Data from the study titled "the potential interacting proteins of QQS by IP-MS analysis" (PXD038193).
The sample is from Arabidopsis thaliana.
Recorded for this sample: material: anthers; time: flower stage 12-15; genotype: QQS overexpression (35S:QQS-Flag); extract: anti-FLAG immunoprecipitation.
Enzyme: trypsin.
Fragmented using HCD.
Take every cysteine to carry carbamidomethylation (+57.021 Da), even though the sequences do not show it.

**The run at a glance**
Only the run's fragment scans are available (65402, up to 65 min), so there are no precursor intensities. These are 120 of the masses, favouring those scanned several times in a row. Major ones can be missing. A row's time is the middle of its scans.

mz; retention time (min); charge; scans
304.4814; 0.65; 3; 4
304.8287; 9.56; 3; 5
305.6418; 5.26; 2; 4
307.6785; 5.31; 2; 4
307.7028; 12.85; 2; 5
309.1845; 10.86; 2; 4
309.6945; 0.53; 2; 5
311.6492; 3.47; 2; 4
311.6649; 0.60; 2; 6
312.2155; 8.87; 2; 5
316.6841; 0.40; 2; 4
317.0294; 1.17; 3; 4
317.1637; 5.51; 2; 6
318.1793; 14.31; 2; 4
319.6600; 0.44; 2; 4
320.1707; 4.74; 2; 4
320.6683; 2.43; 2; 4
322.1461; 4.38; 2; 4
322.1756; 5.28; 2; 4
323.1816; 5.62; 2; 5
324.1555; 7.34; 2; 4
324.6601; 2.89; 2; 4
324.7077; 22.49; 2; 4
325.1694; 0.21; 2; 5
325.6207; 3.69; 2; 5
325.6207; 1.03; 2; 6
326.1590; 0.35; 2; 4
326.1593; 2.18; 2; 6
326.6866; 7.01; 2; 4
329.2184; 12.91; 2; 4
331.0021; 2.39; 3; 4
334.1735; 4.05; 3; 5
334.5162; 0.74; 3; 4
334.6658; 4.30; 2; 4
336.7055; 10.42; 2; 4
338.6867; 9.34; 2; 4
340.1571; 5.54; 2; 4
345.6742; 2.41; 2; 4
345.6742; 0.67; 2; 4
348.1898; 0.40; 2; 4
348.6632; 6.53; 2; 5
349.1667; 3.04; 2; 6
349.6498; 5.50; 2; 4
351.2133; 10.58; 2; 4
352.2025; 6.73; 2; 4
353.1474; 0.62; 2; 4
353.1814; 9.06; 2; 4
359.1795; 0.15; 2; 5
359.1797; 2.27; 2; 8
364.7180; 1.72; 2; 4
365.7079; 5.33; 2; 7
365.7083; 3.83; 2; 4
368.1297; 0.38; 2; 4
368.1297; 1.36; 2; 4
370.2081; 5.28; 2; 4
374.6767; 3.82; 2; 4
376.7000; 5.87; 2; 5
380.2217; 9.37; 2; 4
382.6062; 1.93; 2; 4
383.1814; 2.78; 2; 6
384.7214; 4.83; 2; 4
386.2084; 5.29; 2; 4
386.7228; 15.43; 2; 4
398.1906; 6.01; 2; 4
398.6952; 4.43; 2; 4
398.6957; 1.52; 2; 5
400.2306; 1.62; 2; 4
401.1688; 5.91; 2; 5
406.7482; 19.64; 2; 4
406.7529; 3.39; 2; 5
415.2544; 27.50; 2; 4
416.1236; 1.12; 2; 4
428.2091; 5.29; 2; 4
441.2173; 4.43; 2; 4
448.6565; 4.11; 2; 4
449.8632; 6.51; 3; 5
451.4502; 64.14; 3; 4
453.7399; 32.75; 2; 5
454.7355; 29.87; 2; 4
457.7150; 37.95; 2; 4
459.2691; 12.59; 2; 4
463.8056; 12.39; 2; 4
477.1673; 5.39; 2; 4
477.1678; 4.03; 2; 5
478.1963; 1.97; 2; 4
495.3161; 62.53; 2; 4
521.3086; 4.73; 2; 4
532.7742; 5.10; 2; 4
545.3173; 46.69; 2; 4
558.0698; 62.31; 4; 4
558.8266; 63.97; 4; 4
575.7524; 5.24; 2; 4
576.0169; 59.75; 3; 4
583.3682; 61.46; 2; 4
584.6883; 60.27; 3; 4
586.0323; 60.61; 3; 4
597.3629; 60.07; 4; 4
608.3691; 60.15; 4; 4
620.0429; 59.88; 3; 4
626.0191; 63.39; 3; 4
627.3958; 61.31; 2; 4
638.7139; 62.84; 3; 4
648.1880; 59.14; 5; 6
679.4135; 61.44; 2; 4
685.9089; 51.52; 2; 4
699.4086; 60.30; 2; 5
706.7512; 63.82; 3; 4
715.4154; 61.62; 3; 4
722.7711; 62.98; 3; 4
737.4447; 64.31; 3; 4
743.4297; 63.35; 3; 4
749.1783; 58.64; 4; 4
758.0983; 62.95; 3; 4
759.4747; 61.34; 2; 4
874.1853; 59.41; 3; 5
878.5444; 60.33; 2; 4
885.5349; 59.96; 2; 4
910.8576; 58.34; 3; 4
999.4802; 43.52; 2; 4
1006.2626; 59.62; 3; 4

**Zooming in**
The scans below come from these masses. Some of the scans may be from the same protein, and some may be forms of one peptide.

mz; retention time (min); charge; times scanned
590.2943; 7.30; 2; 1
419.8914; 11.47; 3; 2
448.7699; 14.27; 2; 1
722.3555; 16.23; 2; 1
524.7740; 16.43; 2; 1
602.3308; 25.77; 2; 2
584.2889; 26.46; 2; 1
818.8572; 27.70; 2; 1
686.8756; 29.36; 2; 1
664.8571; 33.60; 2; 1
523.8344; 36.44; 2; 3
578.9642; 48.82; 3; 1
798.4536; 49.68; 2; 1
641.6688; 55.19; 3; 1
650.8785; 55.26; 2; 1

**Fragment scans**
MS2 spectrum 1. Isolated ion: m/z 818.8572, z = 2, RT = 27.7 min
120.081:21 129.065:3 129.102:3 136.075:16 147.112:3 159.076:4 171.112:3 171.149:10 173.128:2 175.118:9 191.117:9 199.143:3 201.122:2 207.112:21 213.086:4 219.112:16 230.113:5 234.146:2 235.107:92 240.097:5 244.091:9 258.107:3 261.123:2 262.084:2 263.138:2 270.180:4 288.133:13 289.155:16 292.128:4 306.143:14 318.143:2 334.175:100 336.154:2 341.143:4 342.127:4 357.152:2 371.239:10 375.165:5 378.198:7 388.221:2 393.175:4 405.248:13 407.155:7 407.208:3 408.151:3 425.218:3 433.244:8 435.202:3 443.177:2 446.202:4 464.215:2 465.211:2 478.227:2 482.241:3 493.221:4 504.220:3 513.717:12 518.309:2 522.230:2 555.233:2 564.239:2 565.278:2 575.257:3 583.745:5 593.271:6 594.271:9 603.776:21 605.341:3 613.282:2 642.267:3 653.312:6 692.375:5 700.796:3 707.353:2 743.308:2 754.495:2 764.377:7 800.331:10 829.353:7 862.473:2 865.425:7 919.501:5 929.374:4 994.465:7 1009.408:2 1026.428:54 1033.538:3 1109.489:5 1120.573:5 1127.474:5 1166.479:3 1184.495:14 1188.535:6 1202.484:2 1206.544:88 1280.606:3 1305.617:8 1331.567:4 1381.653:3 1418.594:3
Fragment matches:
  120.08 F immonium
  136.08 Y immonium
  175.12 y(1)
  191.12 a(2)
  219.11 b(2)
  288.13 b(3)-H2O
  292.13 internal-SFG
  306.14 b(3)
  393.18 internal-SFGT
  435.20 b(4)-H2O
  465.21 y(4)-NH3
  513.72 y(9)++
  555.23 y(10)-H2O++
  564.24 y(10)++
  583.75 y(11)-H2O++
  593.27 b(6)-H2O
  642.27 y(5)
  700.80 y(13)-H2O++
  743.31 y(6)
  800.33 y(7)
  929.37 y(8)
  1009.41 y(9)-NH3
  1026.43 y(9)
  1127.47 y(10)
  1166.48 y(11)-H2O
  1184.50 y(11)
  1331.57 y(12)
  1418.59 y(13)
Candidate: FASFGTPEGTCGSYR
Match probability: 0.99
From: Beta-galactosidase 1 (BGAL1, Q9SCW1)

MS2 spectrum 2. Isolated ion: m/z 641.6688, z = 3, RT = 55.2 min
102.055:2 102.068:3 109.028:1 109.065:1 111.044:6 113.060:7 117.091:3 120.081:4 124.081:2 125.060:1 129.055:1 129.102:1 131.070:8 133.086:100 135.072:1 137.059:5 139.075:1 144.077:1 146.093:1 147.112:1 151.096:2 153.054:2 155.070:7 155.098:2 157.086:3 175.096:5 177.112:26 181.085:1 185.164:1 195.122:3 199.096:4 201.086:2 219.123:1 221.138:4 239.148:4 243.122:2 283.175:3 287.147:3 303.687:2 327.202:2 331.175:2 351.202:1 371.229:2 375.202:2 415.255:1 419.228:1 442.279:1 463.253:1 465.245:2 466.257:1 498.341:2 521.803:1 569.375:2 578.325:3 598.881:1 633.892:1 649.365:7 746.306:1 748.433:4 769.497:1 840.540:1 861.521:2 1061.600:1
Fragment matches:
  102.06 E immonium
  120.08 F immonium
  129.10 y(1)-H2O
  147.11 y(1)
  351.20 y(3)
  465.25 y(4)
  578.33 y(5)
  649.37 y(6)
  746.31 b(7)-NH3
  748.43 y(7)
  861.52 y(8)
  1061.60 y(10)
Candidate: FDGNSELVAELVALNGFK
Match probability: 0.90
From: Rhodanese-like domain-containing protein 4, chloroplastic (STR4, Q9M158)

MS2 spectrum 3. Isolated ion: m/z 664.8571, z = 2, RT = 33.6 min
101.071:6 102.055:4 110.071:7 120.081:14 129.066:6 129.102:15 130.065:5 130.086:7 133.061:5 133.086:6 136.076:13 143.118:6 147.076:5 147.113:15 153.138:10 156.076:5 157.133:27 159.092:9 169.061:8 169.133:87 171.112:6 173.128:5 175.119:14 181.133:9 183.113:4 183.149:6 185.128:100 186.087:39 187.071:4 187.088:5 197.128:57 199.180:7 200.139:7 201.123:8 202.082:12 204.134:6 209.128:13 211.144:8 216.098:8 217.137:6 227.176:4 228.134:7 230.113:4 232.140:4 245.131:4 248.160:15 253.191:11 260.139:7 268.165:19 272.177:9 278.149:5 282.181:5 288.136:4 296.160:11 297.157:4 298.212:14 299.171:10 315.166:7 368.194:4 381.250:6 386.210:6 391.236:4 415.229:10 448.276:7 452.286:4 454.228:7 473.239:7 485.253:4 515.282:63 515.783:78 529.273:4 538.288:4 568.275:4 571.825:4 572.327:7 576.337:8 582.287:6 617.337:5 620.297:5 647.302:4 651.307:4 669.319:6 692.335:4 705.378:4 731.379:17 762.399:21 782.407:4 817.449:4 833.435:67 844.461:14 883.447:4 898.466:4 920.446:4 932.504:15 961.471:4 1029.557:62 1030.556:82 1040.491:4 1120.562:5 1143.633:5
Fragment matches:
  101.07 Q immonium
  159.09 W immonium
  169.06 b(2)-NH3
  175.12 y(1)
  186.09 b(2)
  187.09 b(2) isotope
  232.14 y(2)
  299.17 b(3)
  415.23 y(4)-NH3
  485.25 b(4)
  515.78 y(9)++
  572.33 y(10)++
  617.34 y(6)
  731.38 y(7)
  844.46 y(8)
  1030.56 y(9)
  1143.63 y(10)
Candidate: GQIWINGQSLGR
Match probability: 0.99
From: Beta-galactosidase 1 (BGAL1, Q9SCW1)

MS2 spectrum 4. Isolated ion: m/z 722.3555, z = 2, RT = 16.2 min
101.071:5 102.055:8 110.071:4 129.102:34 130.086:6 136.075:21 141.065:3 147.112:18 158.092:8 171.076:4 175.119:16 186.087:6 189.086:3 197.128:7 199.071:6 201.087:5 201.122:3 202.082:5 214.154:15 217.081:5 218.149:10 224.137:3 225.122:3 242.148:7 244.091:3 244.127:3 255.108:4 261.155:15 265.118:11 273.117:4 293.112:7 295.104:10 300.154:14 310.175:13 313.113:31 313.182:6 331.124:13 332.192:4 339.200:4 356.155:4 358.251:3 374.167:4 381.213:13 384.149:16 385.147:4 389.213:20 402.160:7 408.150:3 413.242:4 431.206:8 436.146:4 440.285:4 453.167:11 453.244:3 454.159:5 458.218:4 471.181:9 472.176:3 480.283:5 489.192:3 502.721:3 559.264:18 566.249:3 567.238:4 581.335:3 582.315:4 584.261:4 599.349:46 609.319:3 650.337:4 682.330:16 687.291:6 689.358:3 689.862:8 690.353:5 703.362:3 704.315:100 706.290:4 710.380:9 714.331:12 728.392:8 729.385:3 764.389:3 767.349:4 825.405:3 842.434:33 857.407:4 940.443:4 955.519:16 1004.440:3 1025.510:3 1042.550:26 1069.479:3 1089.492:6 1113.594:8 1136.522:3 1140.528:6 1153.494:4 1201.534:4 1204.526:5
Fragment matches:
  102.06 a(1)
  129.10 y(1)-H2O
  130.09 y(1)-NH3
  147.11 y(1)
  189.09 a(2)
  199.07 b(2)-H2O
  217.08 b(2)
  242.15 internal-LGA
  244.13 y(2)-NH3
  255.11 internal-SNA-H2O
  261.16 y(2)
  273.12 internal-SNA
  313.11 b(3)-H2O
  331.12 b(3)
  332.19 y(3)
  339.20 internal-PLGA
  374.17 a(4)
  384.15 b(4)-H2O
  389.21 y(4)
  402.16 b(4)
  453.24 internal-PLGAN
  471.18 b(5)-H2O
  489.19 b(5)
  584.26 b(6)-H2O
  599.35 y(6)
  710.38 y(7)-H2O
  728.39 y(7)
  825.41 y(8)-NH3
  842.43 y(8)
  955.52 y(9)
  1042.55 y(10)
  1113.59 y(11)
Candidate: ESNASINEPLGANK
Match probability: 0.99
From: tRNA (guanine(37)-N1)-methyltransferase (AT9943_LOCUS13765, A0A7G2ERT9)

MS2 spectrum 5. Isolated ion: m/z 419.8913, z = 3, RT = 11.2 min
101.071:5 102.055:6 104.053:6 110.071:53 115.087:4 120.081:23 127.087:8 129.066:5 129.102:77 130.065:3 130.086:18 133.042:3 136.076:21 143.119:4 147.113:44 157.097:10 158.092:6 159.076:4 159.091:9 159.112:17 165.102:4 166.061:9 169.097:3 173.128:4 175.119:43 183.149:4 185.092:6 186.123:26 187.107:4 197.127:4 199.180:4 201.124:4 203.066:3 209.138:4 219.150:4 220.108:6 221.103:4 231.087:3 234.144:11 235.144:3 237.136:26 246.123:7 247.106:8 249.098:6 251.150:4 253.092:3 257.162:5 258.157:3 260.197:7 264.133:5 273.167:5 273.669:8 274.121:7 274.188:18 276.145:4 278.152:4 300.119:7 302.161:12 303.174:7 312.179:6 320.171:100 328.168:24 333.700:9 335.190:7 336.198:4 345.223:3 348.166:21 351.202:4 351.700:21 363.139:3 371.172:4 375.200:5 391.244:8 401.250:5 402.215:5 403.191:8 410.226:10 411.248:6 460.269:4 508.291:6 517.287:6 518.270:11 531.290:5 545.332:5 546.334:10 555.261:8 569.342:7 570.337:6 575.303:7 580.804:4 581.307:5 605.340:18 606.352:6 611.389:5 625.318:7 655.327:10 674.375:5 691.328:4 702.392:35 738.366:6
Fragment matches:
  136.08 Y immonium
  157.10 a(2)
  158.09 y(1)-NH3
  175.12 y(1)
  185.09 b(2)
  300.12 b(3)
  303.17 y(5)++
  345.22 y(3)
  351.70 y(6)++
  508.29 y(4)
  580.80 y(11)++
  581.31 y(11)++ isotope
  605.34 y(5)
  702.39 y(6)
Candidate: PSDAGKPPYVAR
Match probability: 0.95
From: Chromatin remodeling protein EBS (EBS, F4JL28)

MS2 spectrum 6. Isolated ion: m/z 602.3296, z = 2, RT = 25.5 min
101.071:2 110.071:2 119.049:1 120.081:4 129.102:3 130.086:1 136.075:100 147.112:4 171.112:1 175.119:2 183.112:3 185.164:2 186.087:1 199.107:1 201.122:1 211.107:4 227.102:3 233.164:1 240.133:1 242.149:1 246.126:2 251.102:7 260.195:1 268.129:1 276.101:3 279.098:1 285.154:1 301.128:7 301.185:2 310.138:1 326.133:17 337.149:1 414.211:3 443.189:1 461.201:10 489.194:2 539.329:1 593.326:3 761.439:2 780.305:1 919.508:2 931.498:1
Fragment matches:
  101.07 a(1)
  129.10 y(1)-H2O
  130.09 y(1)-NH3
  147.11 y(1)
  186.09 b(2)
  260.20 y(2)
  268.13 b(3)-NH3
  285.15 b(3)
  593.33 parent-H2O++
  761.44 y(7)
  919.51 y(9)
Candidate: QGVSATAELSIK
Match probability: 0.90
From: SET domain-containing protein (AN1_LOCUS2610, A0A654ECW4)

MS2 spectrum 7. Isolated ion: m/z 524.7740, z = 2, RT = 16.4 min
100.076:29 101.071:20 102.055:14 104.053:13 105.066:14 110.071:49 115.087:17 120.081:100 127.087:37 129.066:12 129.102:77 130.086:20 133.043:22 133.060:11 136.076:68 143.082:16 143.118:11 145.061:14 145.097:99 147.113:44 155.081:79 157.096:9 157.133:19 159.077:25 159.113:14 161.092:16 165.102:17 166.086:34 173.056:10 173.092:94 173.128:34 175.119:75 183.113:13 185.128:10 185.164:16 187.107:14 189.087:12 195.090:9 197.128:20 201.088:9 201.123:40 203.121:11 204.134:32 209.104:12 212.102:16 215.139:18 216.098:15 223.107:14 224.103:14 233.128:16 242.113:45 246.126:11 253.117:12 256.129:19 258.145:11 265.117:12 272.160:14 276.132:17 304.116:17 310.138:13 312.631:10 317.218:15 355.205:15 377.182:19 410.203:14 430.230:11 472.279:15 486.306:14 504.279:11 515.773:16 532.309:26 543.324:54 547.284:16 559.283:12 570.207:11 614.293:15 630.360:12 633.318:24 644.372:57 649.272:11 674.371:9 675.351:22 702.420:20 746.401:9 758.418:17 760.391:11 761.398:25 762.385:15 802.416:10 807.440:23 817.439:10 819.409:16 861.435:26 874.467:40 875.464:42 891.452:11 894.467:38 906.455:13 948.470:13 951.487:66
Fragment matches:
  127.09 a(2)
  136.08 Y immonium
  155.08 b(2)
  175.12 y(1)
  224.10 b(3)-H2O
  242.11 b(3)
  256.13 internal-TGP
  486.31 y(4)
  515.77 parent-H2O++
  543.32 y(5)
  644.37 y(6)
  807.44 y(7)
  894.47 y(8)
  951.49 y(9)
Candidate: PGSYTGPTIR
Match probability: 0.99
From: Plant cysteine oxidase 3 (PCO3, Q1G3U6)

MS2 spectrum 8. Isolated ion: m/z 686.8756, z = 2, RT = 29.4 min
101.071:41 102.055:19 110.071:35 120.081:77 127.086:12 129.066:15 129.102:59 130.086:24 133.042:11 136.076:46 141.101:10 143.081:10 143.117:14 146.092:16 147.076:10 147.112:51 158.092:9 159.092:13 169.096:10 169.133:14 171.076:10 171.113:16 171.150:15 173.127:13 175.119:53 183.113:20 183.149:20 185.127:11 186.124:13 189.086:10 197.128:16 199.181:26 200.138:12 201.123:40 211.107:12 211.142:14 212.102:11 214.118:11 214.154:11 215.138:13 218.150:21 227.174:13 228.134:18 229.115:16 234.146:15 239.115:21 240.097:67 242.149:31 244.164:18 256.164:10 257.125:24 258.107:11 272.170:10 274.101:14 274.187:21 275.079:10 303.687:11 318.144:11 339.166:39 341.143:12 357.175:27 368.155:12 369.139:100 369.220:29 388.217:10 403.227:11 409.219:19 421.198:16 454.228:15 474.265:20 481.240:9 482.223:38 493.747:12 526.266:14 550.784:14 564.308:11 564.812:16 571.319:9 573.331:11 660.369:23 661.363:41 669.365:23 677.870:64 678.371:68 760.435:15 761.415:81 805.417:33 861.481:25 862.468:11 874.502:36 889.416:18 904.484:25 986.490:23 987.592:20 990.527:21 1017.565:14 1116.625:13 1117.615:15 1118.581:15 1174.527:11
Fragment matches:
  101.07 a(1)
  102.06 E immonium
  129.10 y(1)-H2O
  130.09 y(1)-NH3
  147.11 y(1)
  200.14 y(2)-H2O
  201.12 y(2)-NH3
  218.15 y(2)
  239.12 b(2)-H2O
  240.10 b(2)-NH3
  257.13 b(2)
  368.16 b(3)-H2O
  369.14 b(3)-NH3
  403.23 y(4)
  474.27 y(5)
  481.24 b(4)-H2O
  482.22 b(4)-NH3
  573.33 y(6)
  660.37 y(7)
  677.87 parent-H2O++
  678.37 parent-NH3++
  761.42 y(8)
  874.50 y(9)
  987.59 y(10)
  1116.63 y(11)
Candidate: QQELITSVANAAK
Match probability: 0.99
From: Probable beta-D-xylosidase 7 (BXL7, Q9SGZ5)

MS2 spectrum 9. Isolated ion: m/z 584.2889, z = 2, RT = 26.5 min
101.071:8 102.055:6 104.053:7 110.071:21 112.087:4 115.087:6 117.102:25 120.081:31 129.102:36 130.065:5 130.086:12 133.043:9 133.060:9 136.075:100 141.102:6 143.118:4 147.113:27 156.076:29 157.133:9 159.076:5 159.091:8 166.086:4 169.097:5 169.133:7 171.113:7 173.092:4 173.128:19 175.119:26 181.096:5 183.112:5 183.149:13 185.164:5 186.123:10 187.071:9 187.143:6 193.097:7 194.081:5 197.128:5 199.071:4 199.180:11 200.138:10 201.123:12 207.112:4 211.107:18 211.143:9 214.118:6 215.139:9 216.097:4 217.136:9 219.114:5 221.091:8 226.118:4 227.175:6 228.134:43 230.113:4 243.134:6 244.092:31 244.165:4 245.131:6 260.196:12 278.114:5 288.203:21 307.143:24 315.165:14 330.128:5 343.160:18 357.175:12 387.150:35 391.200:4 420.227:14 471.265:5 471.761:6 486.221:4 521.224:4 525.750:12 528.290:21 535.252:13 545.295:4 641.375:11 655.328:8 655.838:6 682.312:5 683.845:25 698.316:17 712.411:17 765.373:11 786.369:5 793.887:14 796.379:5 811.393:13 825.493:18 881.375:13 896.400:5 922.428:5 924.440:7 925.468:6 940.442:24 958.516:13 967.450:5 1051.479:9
Fragment matches:
  101.07 Q immonium
  102.06 E immonium
  129.10 y(1)-H2O
  130.09 y(1)-NH3
  133.04 C(cam) immonium
  136.08 Y immonium
  147.11 y(1)
  200.14 a(2)
  211.11 b(2)-NH3
  228.13 b(2)
  307.14 y(2)
  357.18 b(3)
  420.23 y(3)
  521.22 internal-ELYD
  525.75 y(8)-H2O++
  535.25 y(4)
  698.32 y(5)
  811.39 y(6)
  922.43 y(7)-H2O
  940.44 y(7)
  1051.48 y(8)-NH3
Candidate: VQELYDLCK
Match probability: 0.99
From: Plant cysteine oxidase 3 (PCO3, Q1G3U6)

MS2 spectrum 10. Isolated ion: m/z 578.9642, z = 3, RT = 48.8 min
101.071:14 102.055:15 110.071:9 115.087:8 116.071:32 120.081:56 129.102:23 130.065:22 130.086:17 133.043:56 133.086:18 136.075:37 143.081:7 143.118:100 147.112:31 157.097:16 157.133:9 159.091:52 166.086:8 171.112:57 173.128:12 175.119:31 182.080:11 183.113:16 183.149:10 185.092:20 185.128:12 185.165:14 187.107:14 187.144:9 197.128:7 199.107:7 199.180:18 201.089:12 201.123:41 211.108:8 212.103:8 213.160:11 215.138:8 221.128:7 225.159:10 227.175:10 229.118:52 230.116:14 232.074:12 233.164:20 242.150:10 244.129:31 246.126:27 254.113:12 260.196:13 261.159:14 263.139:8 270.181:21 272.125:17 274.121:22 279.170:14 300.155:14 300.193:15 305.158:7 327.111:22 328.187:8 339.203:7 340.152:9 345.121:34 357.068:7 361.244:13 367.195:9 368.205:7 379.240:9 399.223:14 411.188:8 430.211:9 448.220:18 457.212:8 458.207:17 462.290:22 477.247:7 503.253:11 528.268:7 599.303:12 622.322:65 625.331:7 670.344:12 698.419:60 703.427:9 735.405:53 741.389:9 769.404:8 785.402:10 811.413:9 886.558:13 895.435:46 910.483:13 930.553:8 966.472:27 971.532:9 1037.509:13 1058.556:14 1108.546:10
Fragment matches:
  102.06 E immonium
  129.10 y(1)-H2O
  130.09 y(1)-NH3
  133.04 C(cam) immonium
  143.12 a(2)
  147.11 y(1)
  171.11 b(2)
  254.11 internal-EAA-H2O
  260.20 y(2)
  270.18 b(3)
  272.13 internal-EAA
  300.16 internal-VEA
  328.19 internal-VEV
  361.24 y(3)
  368.21 y(6)++
  399.22 b(4)
  448.22 y(7)++
  462.29 y(4)
  622.32 y(5)
  735.41 y(6)
  769.40 b(8)
  895.44 y(7)
  966.47 y(8)
  1037.51 y(9)
  1108.55 y(10)
Candidate: GLVEVEAAACLCTTLK
Match probability: 0.99
From: Bifunctional inhibitor/plant lipid transfer protein/seed storage helical domain-containing protein (AN1_LOCUS7698, A0A654ESF6)

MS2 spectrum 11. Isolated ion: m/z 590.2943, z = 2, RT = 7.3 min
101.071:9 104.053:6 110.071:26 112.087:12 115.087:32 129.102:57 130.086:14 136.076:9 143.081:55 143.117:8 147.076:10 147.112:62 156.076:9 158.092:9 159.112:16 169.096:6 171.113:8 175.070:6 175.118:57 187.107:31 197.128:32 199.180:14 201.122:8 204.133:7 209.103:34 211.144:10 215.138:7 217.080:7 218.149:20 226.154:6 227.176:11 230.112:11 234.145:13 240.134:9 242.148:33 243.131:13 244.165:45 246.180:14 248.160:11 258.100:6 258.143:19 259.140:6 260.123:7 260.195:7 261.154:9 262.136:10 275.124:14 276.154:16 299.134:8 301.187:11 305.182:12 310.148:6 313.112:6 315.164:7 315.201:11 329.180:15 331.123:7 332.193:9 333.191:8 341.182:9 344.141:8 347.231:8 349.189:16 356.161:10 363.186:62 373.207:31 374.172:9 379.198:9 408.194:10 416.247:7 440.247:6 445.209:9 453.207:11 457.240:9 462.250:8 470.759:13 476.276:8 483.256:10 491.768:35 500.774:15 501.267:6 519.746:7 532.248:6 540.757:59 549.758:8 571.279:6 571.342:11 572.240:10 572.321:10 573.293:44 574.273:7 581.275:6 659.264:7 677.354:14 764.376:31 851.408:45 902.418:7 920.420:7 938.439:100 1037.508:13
Fragment matches:
  115.09 a(2)
  129.10 y(1)-H2O
  130.09 y(1)-NH3
  143.08 b(2)
  147.11 y(1)
  226.15 y(2)-H2O
  240.13 internal-AVS-H2O
  242.15 b(3)
  244.17 y(2)
  258.14 internal-AVS
  260.12 internal-STA
  301.19 a(4)
  315.20 y(3)
  329.18 b(4)
  416.25 y(4)
  764.38 y(8)
  851.41 y(9)
  938.44 y(10)
  1037.51 y(11)
Candidate: AAVSSSSSSTAPK
Match probability: 0.99
From: Probable methyltransferase At1g29790 (CLSC5, Q8RWB7)

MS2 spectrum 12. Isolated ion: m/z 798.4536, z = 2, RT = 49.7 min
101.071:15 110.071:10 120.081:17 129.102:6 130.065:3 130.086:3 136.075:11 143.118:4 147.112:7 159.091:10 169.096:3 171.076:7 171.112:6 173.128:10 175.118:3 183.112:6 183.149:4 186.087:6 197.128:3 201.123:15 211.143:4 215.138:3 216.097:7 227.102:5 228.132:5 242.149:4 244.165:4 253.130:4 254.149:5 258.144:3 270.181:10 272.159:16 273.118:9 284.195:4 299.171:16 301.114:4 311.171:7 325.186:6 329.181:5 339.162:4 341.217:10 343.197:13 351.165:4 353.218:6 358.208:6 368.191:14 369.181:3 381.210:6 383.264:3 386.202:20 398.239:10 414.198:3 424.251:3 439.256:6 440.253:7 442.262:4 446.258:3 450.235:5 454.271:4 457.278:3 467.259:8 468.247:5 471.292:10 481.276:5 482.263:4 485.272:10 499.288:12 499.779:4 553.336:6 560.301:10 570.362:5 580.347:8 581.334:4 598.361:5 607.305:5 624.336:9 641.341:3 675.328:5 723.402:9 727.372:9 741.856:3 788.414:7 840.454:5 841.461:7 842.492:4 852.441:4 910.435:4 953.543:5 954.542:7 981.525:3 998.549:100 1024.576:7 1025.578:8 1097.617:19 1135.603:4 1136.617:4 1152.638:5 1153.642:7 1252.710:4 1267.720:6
Fragment matches:
  101.07 Q immonium
  129.10 y(1)-H2O
  130.09 y(1)-NH3
  147.11 y(1)
  173.13 a(2)
  183.11 b(2)-H2O
  201.12 b(2)
  258.14 y(2)-H2O
  270.18 internal-GLV
  273.12 internal-SQG
  299.17 internal-QGL
  301.11 internal-DNA
  311.17 b(3)-H2O
  329.18 b(3)
  358.21 a(4)
  368.19 b(4)-H2O
  386.20 b(4)
  398.24 internal-QGLV
  414.20 internal-LDNA
  439.26 internal-PILD
  446.26 y(4)
  471.29 a(5)
  481.28 b(5)-H2O
  482.26 b(5)-NH3
  499.29 b(5)
  499.78 y(9)++
  560.30 y(5)
  580.35 b(6)-H2O
  624.34 internal-PILDNA
  675.33 y(6)
  788.41 y(7)
  981.53 y(9)-NH3
  998.55 y(9)
  1097.62 y(10)
  1267.72 y(12)
Candidate: LSQGLVPILDNAVEK
Match probability: 0.99
From: hypothetical protein (AT9943_LOCUS21970, A0A7G2FM15)

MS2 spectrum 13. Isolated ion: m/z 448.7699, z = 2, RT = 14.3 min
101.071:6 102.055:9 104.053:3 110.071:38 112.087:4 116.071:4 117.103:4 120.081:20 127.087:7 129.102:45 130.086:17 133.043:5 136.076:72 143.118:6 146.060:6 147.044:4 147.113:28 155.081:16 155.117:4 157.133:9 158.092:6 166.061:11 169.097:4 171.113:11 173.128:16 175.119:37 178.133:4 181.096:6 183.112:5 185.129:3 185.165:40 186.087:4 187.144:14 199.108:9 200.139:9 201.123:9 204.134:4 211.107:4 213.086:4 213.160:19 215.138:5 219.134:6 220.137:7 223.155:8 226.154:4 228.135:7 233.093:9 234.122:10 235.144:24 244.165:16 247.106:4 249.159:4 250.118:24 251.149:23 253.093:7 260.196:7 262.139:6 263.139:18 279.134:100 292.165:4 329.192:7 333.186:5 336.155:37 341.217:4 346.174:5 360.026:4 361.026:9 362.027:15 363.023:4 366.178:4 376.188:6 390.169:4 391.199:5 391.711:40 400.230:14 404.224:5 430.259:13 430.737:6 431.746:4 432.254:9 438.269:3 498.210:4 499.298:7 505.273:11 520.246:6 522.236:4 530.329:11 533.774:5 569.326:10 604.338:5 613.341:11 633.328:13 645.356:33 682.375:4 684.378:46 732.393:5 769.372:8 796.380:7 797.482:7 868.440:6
Fragment matches:
  112.09 R-NH3 immonium
  158.09 y(1)-NH3
  175.12 y(1)
  185.17 a(2)
  213.16 b(2)
  329.19 y(3)
  400.23 y(4)
  499.30 y(5)
  613.34 y(6)
  684.38 y(7)
Candidate: VLANVAGPR
Match probability: 0.90
From: 1-aminocyclopropane-1-carboxylate oxidase homolog 1 (At1g06620, Q84MB3)

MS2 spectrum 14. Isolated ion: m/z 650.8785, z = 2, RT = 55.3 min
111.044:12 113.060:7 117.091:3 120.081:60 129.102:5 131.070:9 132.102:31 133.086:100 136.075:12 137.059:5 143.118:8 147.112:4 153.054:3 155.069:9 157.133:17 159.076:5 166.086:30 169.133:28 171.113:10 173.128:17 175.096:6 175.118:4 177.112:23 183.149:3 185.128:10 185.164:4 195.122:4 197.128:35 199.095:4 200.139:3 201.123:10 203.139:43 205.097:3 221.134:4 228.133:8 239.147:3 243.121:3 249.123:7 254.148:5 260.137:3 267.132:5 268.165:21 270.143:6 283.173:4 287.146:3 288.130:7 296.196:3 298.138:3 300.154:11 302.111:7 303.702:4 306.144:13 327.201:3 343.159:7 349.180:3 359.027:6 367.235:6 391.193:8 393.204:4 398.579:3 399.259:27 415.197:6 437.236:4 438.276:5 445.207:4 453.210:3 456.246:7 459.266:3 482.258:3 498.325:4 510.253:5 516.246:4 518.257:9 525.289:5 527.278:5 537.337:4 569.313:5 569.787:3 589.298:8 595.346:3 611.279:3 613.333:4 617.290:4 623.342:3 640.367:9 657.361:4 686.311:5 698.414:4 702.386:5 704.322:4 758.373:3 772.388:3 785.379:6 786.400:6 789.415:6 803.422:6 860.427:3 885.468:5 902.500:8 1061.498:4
Fragment matches:
  132.10 y(1)
  136.08 Y immonium
  157.13 a(2)
  185.13 b(2)
  203.14 y(2)
  268.17 internal-PVA
  296.20 internal-VPV
  300.15 b(3)
  343.16 internal-DLN
  367.24 internal-VPVA
  399.26 y(4)
  456.25 internal-LDLN
  498.33 y(5)
  510.25 b(5)-NH3
  527.28 b(5)
  623.34 b(6)-NH3
  640.37 b(6)
  786.40 b(7)-NH3
  803.42 b(7)
  885.47 b(8)-NH3
  902.50 b(8)
Candidate: ALDLNLYVPVAL
Match probability: 0.99
From: Bifunctional inhibitor/plant lipid transfer protein/seed storage helical domain-containing protein (AN1_LOCUS7698, A0A654ESF6)

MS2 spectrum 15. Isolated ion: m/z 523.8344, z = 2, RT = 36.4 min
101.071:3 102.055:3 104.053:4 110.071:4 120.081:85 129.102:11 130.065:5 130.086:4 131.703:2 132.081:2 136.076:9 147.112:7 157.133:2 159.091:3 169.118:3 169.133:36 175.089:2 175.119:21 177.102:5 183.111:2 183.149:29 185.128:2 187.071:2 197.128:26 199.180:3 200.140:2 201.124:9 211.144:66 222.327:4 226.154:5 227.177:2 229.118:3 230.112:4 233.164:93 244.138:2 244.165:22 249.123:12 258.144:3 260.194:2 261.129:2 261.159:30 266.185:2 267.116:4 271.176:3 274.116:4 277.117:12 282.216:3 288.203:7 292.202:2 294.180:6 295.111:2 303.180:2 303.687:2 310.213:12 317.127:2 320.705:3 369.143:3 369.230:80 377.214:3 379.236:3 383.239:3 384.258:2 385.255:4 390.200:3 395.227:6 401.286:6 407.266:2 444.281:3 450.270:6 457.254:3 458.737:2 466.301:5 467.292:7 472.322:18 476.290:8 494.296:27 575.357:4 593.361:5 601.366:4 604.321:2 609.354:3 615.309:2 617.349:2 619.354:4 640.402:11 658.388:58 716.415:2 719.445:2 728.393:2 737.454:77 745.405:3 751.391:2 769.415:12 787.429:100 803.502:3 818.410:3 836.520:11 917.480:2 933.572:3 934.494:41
Fragment matches:
  129.10 y(1)-H2O
  130.09 y(1)-NH3
  147.11 y(1)
  183.15 a(2)
  211.14 b(2)
  226.15 y(2)-H2O
  244.17 y(2)
  282.22 a(3)
  292.20 b(3)-H2O
  294.18 internal-PVP
  310.21 b(3)
  320.71 y(6)++
  369.23 y(7)++
  395.23 internal-PPVT
  407.27 b(4)
  444.28 y(4)
  467.29 y(9)++
  494.30 internal-PPVTV
  640.40 y(6)
  719.45 y(7)-H2O
  737.45 y(7)
  803.50 b(8)
  836.52 y(8)
  933.57 y(9)
Candidate: LPVPPVTVPK
Match probability: 0.99
From: Bifunctional inhibitor/plant lipid transfer protein/seed storage helical domain-containing protein (AN1_LOCUS7698, A0A654ESF6)

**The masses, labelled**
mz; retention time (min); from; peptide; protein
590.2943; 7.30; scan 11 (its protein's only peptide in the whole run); AAVSSSSSSTAPK; CLSC5 (rests on one peptide)
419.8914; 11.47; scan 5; PSDAGKPPYVAR; EBS
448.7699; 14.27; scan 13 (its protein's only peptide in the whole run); VLANVAGPR; At1g06620 (rests on one peptide)
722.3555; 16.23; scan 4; ESNASINEPLGANK; tRNA (guanine(37)-N1)-methyltransferase (A0A7G2ERT9)
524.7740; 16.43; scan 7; PGSYTGPTIR; PCO3
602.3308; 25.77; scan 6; QGVSATAELSIK; SET domain-containing protein (A0A654ECW4)
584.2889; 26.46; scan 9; VQELYDLCK; PCO3
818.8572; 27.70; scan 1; FASFGTPEGTCGSYR; BGAL1
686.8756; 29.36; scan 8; QQELITSVANAAK; BXL7
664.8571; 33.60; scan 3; GQIWINGQSLGR; BGAL1
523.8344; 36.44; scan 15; LPVPPVTVPK; Bifunctional inhibitor/plant lipid transfer protein/seed storage helical domain-containing protein (A0A654ESF6)
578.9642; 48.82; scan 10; GLVEVEAAACLCTTLK; Bifunctional inhibitor/plant lipid transfer protein/seed storage helical domain-containing protein (A0A654ESF6)
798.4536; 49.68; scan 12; LSQGLVPILDNAVEK; hypothetical protein (A0A7G2FM15)
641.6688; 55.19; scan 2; FDGNSELVAELVALNGFK; STR4
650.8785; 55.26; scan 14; ALDLNLYVPVAL; Bifunctional inhibitor/plant lipid transfer protein/seed storage helical domain-containing protein (A0A654ESF6)

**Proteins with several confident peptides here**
- Scans 1 and 3: 2 peptides of Beta-galactosidase 1 (BGAL1, Q9SCW1). These scans cover residues 652-663 and 782-796 of its 847 residues.
- Scans 7 and 9: 2 peptides of Plant cysteine oxidase 3 (PCO3, Q1G3U6). These scans cover residues 35-43 and 272-281 of its 282 residues.
- Scans 10, 14 and 15: 3 peptides of Bifunctional inhibitor/plant lipid transfer protein/seed storage helical domain-containing protein (AN1_LOCUS7698, A0A654ESF6). These scans cover residues 46-55, 244-259 and 262-273 of its 291 residues.